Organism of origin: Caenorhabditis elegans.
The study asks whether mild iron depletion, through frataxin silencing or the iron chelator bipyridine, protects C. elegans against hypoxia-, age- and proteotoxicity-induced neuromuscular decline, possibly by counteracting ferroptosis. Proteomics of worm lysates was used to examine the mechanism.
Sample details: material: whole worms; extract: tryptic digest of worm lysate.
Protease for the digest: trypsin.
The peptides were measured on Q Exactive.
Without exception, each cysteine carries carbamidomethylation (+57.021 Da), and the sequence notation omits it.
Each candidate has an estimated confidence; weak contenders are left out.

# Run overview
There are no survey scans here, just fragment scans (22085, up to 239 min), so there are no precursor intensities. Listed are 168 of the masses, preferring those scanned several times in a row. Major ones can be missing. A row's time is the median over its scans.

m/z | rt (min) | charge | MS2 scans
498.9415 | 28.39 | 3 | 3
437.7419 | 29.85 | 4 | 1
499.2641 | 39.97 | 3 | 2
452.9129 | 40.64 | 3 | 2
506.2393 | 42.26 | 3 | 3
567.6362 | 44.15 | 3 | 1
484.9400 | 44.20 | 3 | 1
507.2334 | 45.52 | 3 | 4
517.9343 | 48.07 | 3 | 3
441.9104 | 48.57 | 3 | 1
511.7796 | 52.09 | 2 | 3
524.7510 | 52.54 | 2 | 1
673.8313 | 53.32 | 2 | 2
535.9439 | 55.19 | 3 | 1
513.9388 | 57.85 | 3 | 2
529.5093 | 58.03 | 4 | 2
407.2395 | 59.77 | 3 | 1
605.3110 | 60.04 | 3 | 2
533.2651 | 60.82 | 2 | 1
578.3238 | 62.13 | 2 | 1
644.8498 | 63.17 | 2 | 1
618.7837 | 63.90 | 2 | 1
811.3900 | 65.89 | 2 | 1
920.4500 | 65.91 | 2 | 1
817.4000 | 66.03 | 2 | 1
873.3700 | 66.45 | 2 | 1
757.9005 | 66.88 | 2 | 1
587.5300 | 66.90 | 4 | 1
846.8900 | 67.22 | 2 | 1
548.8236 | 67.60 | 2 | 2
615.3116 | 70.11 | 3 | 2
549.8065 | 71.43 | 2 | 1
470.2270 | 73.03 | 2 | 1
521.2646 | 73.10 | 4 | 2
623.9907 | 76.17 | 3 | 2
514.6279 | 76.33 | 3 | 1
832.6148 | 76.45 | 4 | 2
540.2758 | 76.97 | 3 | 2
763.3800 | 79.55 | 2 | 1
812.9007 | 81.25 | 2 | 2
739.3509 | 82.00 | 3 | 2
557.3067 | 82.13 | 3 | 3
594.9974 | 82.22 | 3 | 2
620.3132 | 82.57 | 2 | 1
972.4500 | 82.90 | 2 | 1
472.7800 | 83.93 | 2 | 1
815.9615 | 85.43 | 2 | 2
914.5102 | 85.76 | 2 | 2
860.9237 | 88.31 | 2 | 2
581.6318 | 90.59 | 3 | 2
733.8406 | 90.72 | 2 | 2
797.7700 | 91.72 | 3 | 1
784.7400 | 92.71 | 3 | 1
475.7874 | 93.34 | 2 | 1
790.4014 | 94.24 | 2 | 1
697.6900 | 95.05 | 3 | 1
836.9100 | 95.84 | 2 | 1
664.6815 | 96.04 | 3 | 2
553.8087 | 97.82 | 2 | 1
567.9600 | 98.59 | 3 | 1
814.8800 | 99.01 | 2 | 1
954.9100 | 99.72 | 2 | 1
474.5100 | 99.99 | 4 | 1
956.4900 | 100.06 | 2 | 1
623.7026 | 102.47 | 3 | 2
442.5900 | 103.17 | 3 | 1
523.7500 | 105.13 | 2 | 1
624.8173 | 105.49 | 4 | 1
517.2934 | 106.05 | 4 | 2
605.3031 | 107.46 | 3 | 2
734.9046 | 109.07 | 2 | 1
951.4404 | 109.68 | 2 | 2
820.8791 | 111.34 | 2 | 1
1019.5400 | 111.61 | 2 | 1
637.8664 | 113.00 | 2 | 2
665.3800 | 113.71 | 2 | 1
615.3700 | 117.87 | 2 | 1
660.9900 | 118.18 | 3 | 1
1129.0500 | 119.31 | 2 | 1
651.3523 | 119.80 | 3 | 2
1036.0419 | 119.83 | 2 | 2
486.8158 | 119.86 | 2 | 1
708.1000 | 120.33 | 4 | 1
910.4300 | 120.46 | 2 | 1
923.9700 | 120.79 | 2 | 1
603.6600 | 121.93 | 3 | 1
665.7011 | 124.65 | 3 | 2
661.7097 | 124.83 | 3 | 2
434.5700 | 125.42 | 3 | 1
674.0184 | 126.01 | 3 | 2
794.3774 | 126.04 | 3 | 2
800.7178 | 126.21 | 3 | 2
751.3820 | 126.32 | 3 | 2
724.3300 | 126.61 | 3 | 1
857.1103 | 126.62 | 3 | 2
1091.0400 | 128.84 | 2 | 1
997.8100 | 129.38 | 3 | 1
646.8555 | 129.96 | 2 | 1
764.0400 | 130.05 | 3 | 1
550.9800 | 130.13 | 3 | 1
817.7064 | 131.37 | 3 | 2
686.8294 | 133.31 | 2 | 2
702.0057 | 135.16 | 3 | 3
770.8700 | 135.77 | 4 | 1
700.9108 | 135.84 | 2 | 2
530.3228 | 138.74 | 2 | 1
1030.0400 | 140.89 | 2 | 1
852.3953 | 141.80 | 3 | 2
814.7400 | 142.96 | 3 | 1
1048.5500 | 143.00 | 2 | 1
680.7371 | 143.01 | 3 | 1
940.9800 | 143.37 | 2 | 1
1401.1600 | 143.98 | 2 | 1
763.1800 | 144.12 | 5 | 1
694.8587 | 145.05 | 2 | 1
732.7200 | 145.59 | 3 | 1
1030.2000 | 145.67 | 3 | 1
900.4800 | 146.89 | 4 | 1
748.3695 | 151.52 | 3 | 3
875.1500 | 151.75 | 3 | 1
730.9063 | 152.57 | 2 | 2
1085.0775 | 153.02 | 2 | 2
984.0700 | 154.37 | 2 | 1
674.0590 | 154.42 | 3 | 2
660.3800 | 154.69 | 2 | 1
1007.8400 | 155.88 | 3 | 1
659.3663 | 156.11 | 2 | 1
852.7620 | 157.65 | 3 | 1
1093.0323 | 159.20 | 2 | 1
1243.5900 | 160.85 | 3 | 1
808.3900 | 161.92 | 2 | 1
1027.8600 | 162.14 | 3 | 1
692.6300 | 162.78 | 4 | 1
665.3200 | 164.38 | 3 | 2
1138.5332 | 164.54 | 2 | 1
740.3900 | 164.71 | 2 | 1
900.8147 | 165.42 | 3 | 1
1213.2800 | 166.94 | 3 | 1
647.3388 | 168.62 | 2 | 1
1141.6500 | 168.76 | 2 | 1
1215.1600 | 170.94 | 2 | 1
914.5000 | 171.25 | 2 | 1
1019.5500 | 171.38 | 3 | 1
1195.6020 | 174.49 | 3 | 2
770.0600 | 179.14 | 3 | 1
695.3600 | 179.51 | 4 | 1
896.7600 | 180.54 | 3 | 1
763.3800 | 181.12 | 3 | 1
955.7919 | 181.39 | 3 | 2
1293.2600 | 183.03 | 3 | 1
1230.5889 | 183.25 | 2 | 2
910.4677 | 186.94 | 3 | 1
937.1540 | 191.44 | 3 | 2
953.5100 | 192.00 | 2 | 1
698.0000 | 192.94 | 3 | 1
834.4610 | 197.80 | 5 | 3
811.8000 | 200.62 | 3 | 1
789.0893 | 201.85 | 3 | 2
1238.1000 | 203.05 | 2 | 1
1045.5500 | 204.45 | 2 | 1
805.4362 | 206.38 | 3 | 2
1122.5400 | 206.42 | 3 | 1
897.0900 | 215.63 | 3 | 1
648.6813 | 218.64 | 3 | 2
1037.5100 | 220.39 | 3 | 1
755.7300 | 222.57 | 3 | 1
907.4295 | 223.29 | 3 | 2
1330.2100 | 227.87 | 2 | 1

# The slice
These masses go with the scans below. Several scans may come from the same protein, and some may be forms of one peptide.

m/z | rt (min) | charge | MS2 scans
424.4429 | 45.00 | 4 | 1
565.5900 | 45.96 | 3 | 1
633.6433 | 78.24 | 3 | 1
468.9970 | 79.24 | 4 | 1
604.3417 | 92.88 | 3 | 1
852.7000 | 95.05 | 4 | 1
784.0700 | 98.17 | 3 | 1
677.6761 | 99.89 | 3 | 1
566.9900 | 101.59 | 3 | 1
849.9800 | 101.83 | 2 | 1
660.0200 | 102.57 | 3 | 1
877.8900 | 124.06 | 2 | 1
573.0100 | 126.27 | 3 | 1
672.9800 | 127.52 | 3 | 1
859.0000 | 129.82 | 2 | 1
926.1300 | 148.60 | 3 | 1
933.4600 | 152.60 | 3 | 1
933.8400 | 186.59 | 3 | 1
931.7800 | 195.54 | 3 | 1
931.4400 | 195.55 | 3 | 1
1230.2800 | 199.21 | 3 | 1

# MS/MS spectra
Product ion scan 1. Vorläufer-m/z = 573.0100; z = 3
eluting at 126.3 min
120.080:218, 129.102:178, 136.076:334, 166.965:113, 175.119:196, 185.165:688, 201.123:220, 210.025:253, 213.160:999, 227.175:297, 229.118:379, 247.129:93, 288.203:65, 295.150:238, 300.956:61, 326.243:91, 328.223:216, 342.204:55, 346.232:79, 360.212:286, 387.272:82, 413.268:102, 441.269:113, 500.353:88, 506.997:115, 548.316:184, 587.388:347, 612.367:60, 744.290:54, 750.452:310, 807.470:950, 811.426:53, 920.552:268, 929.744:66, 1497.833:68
Identified fragments:
imm Y 136.076
y1 175.119
a2 185.165
internal VT 201.123
b2 213.160
y2 288.203
internal IVI 326.243
y3 387.272
b4 413.268
y4 500.353
y5 587.388
b7 612.367
y6 750.452
y7 807.470
y8 920.552
Interpretation: VLVTGAAGQIGYSIVIR
Confidence: 90%
Source protein: Malate dehydrogenase, cytoplasmic (mdh-1, Q9UAV5)

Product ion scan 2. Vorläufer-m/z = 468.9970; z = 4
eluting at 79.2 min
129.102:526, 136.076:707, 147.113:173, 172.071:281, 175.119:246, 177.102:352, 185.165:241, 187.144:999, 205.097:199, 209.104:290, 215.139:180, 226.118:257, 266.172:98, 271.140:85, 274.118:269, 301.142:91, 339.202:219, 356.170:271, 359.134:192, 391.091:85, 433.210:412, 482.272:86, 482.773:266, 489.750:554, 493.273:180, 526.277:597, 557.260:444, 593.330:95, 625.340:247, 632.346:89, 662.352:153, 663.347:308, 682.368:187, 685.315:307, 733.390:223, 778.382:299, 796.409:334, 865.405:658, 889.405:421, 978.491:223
Identified fragments:
y1-H2O 129.102
y1 147.113
b2 209.104
internal VGN 271.140
b3 356.170
internal DCD 391.091
y7++ 433.210
y8++ 489.750
b5 526.277
b6 625.340
y5 663.347
b7 682.368
y6 778.382
b8 796.409
y7 865.405
y8 978.491
Interpretation: AHFIGVGNVLSDCDLKK
Confidence: 90%
Could also be: AHFIGVGNVISDCDLKK [5%]
Source protein: T20D4.11-like domain-containing protein (CELE_T28A11.2, A5HU97)

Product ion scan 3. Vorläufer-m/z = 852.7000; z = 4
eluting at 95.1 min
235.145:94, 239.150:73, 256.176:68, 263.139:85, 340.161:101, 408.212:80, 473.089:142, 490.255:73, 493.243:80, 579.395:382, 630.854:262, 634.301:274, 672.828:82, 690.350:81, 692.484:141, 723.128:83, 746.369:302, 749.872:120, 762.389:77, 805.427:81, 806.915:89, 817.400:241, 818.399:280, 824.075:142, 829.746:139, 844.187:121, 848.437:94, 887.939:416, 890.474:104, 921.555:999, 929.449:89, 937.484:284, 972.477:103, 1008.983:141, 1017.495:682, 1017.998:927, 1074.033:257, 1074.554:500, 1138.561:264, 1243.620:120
Identified fragments:
internal VY-CO 235.145
b2-NH3 239.150
b2 256.176
internal VY 263.139
internal PNQ 340.161
y4 408.212
b5 579.395
b11++ 630.854
y6 634.301
b6 692.484
y13++ 749.872
y7 762.389
y15++ 887.939
b8 921.555
y16++ 937.484
y17-NH3++ 1008.983
y17++ 1017.495
y17++ isotope 1017.998
y18++ 1074.033
y21++ 1243.620
Interpretation: VRPIIINDPNQLCVYINLHDEKKPESSSK via the M+1 peak
Confidence: 90%
Source protein: Ulp1 protease family, C-terminal catalytic domain containing protein (CELE_Y94H6A.10, Q75MI6)

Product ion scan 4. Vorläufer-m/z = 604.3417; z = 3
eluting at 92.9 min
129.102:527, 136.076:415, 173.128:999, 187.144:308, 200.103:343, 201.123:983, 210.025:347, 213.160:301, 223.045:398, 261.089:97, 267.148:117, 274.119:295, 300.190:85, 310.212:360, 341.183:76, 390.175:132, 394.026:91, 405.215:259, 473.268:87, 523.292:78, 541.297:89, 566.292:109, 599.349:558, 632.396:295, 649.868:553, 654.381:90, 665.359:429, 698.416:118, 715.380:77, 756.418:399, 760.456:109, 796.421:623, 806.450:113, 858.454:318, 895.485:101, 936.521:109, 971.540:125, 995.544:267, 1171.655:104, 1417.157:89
Identified fragments:
y1-H2O 129.102
a2 173.128
b2 201.123
b3 300.190
internal IVP 310.212
internal PDK 341.183
internal PDKTV 541.297
y6 599.349
internal PDKTVI 654.381
y7 698.416
y14++ 756.418
y8 858.454
y9 971.540
y11 1171.655
Interpretation: SIVPDKTVICVPNVAAK
Confidence: 90%
Source protein: TBC1 domain family member 15 (tbc-14, A0A164D380)

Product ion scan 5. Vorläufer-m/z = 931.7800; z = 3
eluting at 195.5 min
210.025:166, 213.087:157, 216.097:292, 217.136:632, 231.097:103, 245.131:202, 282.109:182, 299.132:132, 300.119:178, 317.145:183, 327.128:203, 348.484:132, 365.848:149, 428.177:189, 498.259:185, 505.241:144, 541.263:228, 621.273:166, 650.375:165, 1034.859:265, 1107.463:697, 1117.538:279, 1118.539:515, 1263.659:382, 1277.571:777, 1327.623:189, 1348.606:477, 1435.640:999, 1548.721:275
Identified fragments:
b2-H2O 213.087
internal SQ 216.097
internal IM-CO 217.136
b2 231.097
internal IM 245.131
internal TSQ-H2O 299.132
b3-H2O 300.119
internal TSQ 317.145
b4-H2O 428.177
y3 498.259
b5-H2O 541.263
y8 1107.463
y20++ 1117.538
y10 1277.571
y11 1348.606
y12 1435.640
y13 1548.721
Interpretation: ETSQLSGLADELISAGIMDAYEWHR via the M+1 peak
Confidence: 90%
Source protein: GYF domain-containing protein (teg-1, Q9NAH3)

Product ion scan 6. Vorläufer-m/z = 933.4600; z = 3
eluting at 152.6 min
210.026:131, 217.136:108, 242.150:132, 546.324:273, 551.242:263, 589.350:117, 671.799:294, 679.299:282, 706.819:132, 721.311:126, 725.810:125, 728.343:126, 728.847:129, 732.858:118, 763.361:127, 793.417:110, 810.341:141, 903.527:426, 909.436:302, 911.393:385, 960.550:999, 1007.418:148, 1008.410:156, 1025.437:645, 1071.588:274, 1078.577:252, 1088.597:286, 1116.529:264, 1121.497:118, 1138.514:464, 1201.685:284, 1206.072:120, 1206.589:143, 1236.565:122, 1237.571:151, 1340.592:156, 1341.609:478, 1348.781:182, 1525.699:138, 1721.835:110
Identified fragments:
internal AAV 242.150
y5 546.324
y8 903.527
y9 960.550
y10-NH3 1071.588
y10 1088.597
y11 1201.685
y12 1348.781
Interpretation: NGTETDAYAAVGDNAFLQGPFIATVQK
Confidence: 60%
Source protein: Malate dehydrogenase, cytoplasmic (mdh-1, Q9UAV5), if the peptide is right

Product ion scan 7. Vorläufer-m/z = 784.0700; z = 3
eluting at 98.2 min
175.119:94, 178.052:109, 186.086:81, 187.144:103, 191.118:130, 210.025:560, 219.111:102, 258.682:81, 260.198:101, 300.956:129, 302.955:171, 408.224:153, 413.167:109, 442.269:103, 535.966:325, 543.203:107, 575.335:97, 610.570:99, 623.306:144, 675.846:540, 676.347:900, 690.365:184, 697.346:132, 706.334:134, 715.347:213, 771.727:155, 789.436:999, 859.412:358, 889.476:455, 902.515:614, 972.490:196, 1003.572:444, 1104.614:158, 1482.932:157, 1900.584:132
Identified fragments: no assignments
Interpretation: unknown
A peptide near this m/z would explain some peaks: KIAEGSESGIGDTTTLVDESVIK/3 at m/z 783.74, with y2 260.198, b4 442.269, y6 690.365, y7 789.436, b9 859.412, y8 902.515, y9 1003.572, y10 1104.614

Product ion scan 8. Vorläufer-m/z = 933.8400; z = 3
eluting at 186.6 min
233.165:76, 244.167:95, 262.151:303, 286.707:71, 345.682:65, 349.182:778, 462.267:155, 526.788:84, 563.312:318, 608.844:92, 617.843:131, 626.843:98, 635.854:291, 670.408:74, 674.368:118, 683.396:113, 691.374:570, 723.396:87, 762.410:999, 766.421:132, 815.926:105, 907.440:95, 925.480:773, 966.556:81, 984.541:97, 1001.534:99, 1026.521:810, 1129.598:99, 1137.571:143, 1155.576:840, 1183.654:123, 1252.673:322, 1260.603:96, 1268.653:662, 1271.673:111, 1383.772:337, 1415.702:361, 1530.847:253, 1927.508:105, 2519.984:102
Identified fragments: no assignments
Interpretation: none found

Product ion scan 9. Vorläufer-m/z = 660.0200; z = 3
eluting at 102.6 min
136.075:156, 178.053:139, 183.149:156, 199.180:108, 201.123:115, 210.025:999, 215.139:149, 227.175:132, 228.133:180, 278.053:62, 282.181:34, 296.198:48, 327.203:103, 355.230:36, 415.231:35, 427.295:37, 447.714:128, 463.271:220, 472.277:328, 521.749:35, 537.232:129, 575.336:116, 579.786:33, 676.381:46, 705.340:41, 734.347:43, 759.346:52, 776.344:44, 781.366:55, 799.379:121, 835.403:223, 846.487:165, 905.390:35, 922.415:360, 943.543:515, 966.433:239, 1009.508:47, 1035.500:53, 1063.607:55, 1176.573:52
Identified fragments:
imm Y 136.075
y8-NH3++ 415.231
y9-H2O++ 463.271
y9++ 472.277
y5 575.336
b7 759.346
y8 846.487
b8-NH3 905.390
b8 922.415
y9 943.543
b9 1035.500
Interpretation: LGEDSKEYIPGTLSIVEK
Confidence: 90%
Source protein: TBC1 domain family member 15 (tbc-14, A0A164D380)

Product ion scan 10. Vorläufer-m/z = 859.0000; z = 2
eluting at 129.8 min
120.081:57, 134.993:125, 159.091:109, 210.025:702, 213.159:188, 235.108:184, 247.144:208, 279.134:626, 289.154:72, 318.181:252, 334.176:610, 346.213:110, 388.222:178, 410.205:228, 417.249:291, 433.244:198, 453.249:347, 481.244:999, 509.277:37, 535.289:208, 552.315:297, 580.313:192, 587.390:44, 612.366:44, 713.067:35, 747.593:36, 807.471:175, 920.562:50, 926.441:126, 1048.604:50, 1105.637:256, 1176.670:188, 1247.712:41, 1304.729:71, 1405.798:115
Same neutral mass as scan 1, in a different charge state, but 4 min later. Recurring here: that scan's b2, b7, y5, y7 and y8.
Identified fragments:
b2 213.159
y5 587.390
b7 612.366
y7 807.471
y8 920.562
y9 1048.604
y10 1105.637
y11 1176.670
y12 1247.712
y13 1304.729
y14 1405.798
Interpretation: VLVTGAAGQIGYSIVIR
Confidence: 99%
Source protein: Malate dehydrogenase, cytoplasmic (mdh-1, Q9UAV5)

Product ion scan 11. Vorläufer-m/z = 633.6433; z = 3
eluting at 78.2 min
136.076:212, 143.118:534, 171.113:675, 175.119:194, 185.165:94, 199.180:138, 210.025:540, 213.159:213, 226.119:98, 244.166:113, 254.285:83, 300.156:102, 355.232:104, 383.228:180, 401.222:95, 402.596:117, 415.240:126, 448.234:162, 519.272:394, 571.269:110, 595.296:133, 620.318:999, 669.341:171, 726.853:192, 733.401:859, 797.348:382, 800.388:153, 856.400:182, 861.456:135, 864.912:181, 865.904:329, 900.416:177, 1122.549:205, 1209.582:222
Identified fragments:
a2 143.118
b2 171.113
y1 175.119
b3 300.156
y3 448.234
y4 519.272
y5 620.318
y11++ 669.341
y12++ 726.853
y6 733.401
b14-H2O++ 797.348
y13++ 800.388
y14-NH3++ 856.400
y7 861.456
y14++ 864.912
y15++ 900.416
y9 1122.549
y10 1209.582
Interpretation: VAEFDKSCTQLTACLR
Confidence: 99%
Source protein: T20D4.11-like domain-containing protein (CELE_T28A11.2, A5HU97)

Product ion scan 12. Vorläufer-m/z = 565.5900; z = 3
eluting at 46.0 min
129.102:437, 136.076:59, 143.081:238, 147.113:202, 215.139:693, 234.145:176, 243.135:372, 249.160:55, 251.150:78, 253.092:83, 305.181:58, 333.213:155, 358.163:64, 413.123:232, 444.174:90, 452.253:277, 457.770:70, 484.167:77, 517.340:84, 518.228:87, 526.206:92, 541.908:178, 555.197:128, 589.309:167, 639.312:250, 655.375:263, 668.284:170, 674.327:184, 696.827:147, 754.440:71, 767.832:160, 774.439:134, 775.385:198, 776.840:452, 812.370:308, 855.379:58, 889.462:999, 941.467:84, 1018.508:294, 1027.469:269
Identified fragments:
y1-H2O 129.102
b2 143.081
y1 147.113
y3 305.181
internal CDH 413.123
y4 452.253
y12+++ 518.228
internal CDHI 526.206
y13+++ 541.908
b5 555.197
y5 589.309
y10++ 639.312
b6 668.284
y11++ 696.827
y12-H2O++ 767.832
y6 775.385
y12++ 776.840
y8 1027.469
Interpretation: AACDHIHDWHFGTK
Confidence: 99%
Source protein: Malate dehydrogenase, cytoplasmic (mdh-1, Q9UAV5)

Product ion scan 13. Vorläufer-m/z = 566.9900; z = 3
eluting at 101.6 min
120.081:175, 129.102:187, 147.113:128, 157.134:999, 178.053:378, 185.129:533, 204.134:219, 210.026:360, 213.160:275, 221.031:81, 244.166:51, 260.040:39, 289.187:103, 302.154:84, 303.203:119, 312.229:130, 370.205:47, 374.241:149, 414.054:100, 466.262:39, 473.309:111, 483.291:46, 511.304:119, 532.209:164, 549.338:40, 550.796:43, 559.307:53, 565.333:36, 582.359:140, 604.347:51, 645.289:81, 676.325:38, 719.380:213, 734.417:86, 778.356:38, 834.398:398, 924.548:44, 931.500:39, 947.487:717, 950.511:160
Identified fragments:
imm F 120.081
y1-H2O 129.102
y1 147.113
b2 213.160
y3 289.187
b3 312.229
y5 549.338
y11-NH3++ 550.796
y11++ 559.307
b6-NH3 565.333
b6 582.359
y7 734.417
y9-H2O 931.500
Interpretation: VIVVGNPANTNAFIAAK
Confidence: 90%
Source protein: Malate dehydrogenase, cytoplasmic (mdh-1, Q9UAV5)
Probably co-isolated: AILDDMVAVGK/2 at m/z 566.31, with b2 185.129, y2 204.134, y3 303.203, y4 374.241, y5 473.309, y6 604.347, y7 719.380, y8 834.398, y9 947.487

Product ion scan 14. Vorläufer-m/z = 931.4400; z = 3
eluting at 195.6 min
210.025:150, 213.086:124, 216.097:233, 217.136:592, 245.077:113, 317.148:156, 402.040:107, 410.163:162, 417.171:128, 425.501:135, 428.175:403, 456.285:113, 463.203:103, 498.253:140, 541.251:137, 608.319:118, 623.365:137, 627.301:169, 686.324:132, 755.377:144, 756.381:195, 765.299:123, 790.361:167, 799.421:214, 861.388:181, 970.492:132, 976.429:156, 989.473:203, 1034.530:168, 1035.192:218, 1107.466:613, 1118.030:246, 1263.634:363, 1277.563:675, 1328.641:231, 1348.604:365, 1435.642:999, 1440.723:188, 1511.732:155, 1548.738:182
Identified fragments:
b2-H2O 213.086
internal SQ 216.097
internal DE 245.077
internal TSQ 317.148
b4-H2O 428.175
y3 498.253
b5-H2O 541.251
y4 627.301
y5 790.361
y6 861.388
y7 976.429
y8 1107.466
y10 1277.563
y11 1348.604
y12 1435.642
y13 1548.738
Interpretation: ETSQLSGLADELISAGIMDAYEWHR
Confidence: 90%
Source protein: GYF domain-containing protein (teg-1, Q9NAH3)

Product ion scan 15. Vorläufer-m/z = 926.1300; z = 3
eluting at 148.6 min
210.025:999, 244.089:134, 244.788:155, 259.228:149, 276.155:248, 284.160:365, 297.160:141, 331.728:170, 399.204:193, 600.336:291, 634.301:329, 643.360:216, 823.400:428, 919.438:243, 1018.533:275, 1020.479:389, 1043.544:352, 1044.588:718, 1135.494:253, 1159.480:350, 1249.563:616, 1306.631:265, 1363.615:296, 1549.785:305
Identified fragments:
y2 276.155
b3-H2O 284.160
y5 634.301
y15++ 823.400
b8 919.438
b9 1018.533
y9 1020.479
y10 1135.494
y11 1249.563
Interpretation: ITSFVQDQVIPSVLNDTDAVTQEEK
Confidence: 90%
Source protein: TBC1 domain family member 15 (tbc-14, A0A164D380)

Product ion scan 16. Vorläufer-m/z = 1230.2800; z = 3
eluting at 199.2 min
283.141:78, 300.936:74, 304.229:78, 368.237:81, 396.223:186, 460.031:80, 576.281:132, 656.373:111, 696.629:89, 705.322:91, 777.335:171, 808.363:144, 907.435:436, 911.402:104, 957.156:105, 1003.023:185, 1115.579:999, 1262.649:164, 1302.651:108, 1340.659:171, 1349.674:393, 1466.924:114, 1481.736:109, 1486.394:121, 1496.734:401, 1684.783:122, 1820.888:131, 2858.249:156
Identified fragments:
internal PQG 283.141
internal GIPQ 396.223
y5 576.281
internal PQGLIF 656.373
y6 705.322
b8 808.363
b9 907.435
y18++ 1003.023
y10 1115.579
y11 1262.649
y12 1349.674
y13 1496.734
Interpretation: AGQFVSM(+15.99)AVPSDGSYGIPQGLIFSFPVTIEGGEWK via the M+1 peak
Confidence: 90%
Source protein: Malate dehydrogenase, cytoplasmic (mdh-1, Q9UAV5)

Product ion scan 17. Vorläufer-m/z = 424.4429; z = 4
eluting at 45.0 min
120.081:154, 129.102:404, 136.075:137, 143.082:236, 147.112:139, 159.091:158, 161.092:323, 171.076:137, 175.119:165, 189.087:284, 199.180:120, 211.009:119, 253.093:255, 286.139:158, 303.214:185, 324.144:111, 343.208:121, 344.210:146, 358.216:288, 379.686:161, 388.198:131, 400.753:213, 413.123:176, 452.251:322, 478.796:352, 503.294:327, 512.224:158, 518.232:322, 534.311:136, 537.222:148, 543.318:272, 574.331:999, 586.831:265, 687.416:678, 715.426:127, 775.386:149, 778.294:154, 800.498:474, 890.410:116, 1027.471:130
Same neutral mass as scan 12, in a different charge state. Shared peaks include that scan's b2, y1, y4, y6, y8 and y12+++.
Identified fragments:
imm F 120.081
y1-H2O 129.102
b2 143.082
y1 147.112
imm W 159.091
y6-NH3++ 379.686
y6++ 388.198
internal CDH 413.123
y4 452.251
y12+++ 518.232
y6 775.386
y7 890.410
y8 1027.471
Interpretation: AACDHIHDWHFGTK
Confidence: 90%
Source protein: Malate dehydrogenase, cytoplasmic (mdh-1, Q9UAV5)

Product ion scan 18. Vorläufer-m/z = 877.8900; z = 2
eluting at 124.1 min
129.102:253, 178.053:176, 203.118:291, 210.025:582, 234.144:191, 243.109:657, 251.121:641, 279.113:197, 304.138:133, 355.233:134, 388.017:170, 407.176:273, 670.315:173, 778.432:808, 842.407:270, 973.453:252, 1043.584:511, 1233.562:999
Identified fragments:
y1-H2O 129.102
y2 234.144
internal QN 243.109
a2 251.121
b2 279.113
b3 407.176
y6 670.315
y8 842.407
y9 973.453
y11 1233.562
Interpretation: FMQNPYMTAMTGFSK via the M+1 peak
Confidence: 90%
Could also be: FMQN(+0.98)PYMTAMTGFSK [10%]
Source protein: TBC1 domain family member 15 (tbc-14, A0A164D380)

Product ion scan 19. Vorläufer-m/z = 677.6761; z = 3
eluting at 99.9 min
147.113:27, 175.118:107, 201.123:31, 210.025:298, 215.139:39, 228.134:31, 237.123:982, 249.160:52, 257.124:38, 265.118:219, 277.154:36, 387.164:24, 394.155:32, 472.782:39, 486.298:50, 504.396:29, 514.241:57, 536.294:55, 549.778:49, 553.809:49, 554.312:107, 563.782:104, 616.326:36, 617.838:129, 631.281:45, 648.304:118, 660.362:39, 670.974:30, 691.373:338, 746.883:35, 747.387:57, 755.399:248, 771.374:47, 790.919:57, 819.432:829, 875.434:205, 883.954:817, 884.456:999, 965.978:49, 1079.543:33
Identified fragments:
y1 175.118
internal LT 215.139
a2 237.123
internal GAQ 257.124
b2 265.118
b3 394.155
y4 486.298
y9++ 553.809
y10++ 617.838
y11++ 691.373
y12-NH3++ 746.883
y12-NH3++ isotope 747.387
y12++ 755.399
y13++ 790.919
y14++ 819.432
y15-NH3++ 875.434
y15++ 883.954
y15++ isotope 884.456
Interpretation: TYEGAQFQYGIMRPLTR
Confidence: 99%
Source protein: Ulp1 protease family, C-terminal catalytic domain containing protein (CELE_Y94H6A.10, Q75MI6)

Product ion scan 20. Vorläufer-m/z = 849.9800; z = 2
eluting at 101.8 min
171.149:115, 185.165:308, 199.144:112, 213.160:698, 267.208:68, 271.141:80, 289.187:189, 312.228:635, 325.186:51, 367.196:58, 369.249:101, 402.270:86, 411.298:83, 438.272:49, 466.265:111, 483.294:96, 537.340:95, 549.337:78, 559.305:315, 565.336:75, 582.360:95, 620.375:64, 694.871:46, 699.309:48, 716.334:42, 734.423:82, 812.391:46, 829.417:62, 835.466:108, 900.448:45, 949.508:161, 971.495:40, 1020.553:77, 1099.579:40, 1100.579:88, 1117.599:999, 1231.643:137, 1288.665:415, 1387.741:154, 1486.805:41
Same neutral mass as scan 13, in a different charge state and at about the same time. Shared peaks include scan 13's b2, b3, b6, y3, y5, y7 and y11++.
Identified fragments:
internal VV-CO 171.149
a2 185.165
internal VV 199.144
b2 213.160
internal VGN 271.141
y3 289.187
b3 312.228
internal IVVG 369.249
y4 402.270
b4 411.298
y5 549.337
y11++ 559.305
b6-NH3 565.336
b6 582.360
y6 620.375
y7 734.423
y8 835.466
y9 949.508
y10 1020.553
y11-H2O 1099.579
y11-NH3 1100.579
y11 1117.599
y12 1231.643
y13 1288.665
y14 1387.741
y15 1486.805
Interpretation: VIVVGNPANTNAFIAAK
Confidence: 99%
Source protein: Malate dehydrogenase, cytoplasmic (mdh-1, Q9UAV5)

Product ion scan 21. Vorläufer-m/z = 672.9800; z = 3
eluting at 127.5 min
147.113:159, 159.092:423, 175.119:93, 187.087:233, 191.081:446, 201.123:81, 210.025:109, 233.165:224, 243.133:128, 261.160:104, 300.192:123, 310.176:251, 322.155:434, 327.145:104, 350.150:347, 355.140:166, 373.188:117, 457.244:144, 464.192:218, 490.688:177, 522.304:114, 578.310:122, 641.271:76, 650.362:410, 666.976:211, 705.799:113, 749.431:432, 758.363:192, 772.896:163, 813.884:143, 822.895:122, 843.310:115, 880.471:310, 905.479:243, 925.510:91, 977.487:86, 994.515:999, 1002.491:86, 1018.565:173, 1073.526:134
Identified fragments:
y1 147.113
imm W 159.092
y2 310.176
b3-NH3 355.140
y3 457.244
b8-H2O++ 490.688
y9++ 578.310
b11-H2O++ 641.271
precursor-NH3+++ 666.976
y12++ 758.363
y13-H2O++ 813.884
y13++ 822.895
b7-H2O 843.310
y7 905.479
y8 1018.565
Interpretation: QGWECEAHITSFIFYK via the M+1 peak
Confidence: 95%
Source protein: Ulp1 protease family, C-terminal catalytic domain containing protein (CELE_Y94H6A.10, Q75MI6)

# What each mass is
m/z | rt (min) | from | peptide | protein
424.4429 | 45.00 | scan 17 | AACDHIHDWHFGTK | mdh-1
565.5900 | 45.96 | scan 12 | AACDHIHDWHFGTK | mdh-1
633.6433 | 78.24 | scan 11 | VAEFDKSCTQLTACLR | T20D4.11-like domain-containing protein (A5HU97)
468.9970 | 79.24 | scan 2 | AHFIGVGNVLSDCDLKK | T20D4.11-like domain-containing protein (A5HU97)
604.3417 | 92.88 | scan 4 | SIVPDKTVICVPNVAAK | tbc-14
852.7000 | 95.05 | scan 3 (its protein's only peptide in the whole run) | VRPIIINDPNQLCVYINLHDEKKPESSSK via the M+1 peak | Ulp1 protease family, C-terminal catalytic domain containing protein (Q75MI6) (rests on one peptide)
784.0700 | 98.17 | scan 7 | not assigned | -
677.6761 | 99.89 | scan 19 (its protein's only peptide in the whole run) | TYEGAQFQYGIMRPLTR | Ulp1 protease family, C-terminal catalytic domain containing protein (Q75MI6) (rests on one peptide)
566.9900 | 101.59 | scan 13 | VIVVGNPANTNAFIAAK | mdh-1
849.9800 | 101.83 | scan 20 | VIVVGNPANTNAFIAAK | mdh-1
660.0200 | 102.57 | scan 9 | LGEDSKEYIPGTLSIVEK | tbc-14
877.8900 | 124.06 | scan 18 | FMQNPYMTAMTGFSK via the M+1 peak | tbc-14
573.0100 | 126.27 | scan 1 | VLVTGAAGQIGYSIVIR | mdh-1
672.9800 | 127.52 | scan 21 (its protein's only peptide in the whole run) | QGWECEAHITSFIFYK via the M+1 peak | Ulp1 protease family, C-terminal catalytic domain containing protein (Q75MI6) (rests on one peptide)
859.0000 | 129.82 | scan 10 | VLVTGAAGQIGYSIVIR | mdh-1
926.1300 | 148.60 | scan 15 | ITSFVQDQVIPSVLNDTDAVTQEEK | tbc-14
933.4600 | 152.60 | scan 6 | NGTETDAYAAVGDNAFLQGPFIATVQK (uncertain) | mdh-1, if the peptide is right
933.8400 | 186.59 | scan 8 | not assigned | -
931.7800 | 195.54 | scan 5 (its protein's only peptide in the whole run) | ETSQLSGLADELISAGIMDAYEWHR via the M+1 peak | teg-1 (rests on one peptide)
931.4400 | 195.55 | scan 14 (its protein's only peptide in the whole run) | ETSQLSGLADELISAGIMDAYEWHR | teg-1 (rests on one peptide)
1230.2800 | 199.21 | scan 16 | AGQFVSM(+15.99)AVPSDGSYGIPQGLIFSFPVTIEGGEWK via the M+1 peak | mdh-1

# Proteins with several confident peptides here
- Scans 1, 10, 12, 13, 16, 17 and 20: 4 peptides of Malate dehydrogenase, cytoplasmic (mdh-1, Q9UAV5). These scans cover residues 7-23, 126-142 and 250-298 of its 336 residues. Scan 6 may belong here too.
- Scans 2 and 11: 2 peptides of T20D4.11-like domain-containing protein (CELE_T28A11.2, A5HU97). These scans cover residues 62-77 and 179-195 of its 200 residues.
- Scans 3, 19 and 21: 3 peptides of Ulp1 protease family, C-terminal catalytic domain containing protein (CELE_Y94H6A.10, Q75MI6). These scans cover residues 5-33, 60-75 and 114-130 of its 181 residues.
- Scans 4, 9, 15 and 18: 4 peptides of TBC1 domain family member 15 (tbc-14, A0A164D380). These scans cover residues 31-65 and 209-248 of its 630 residues.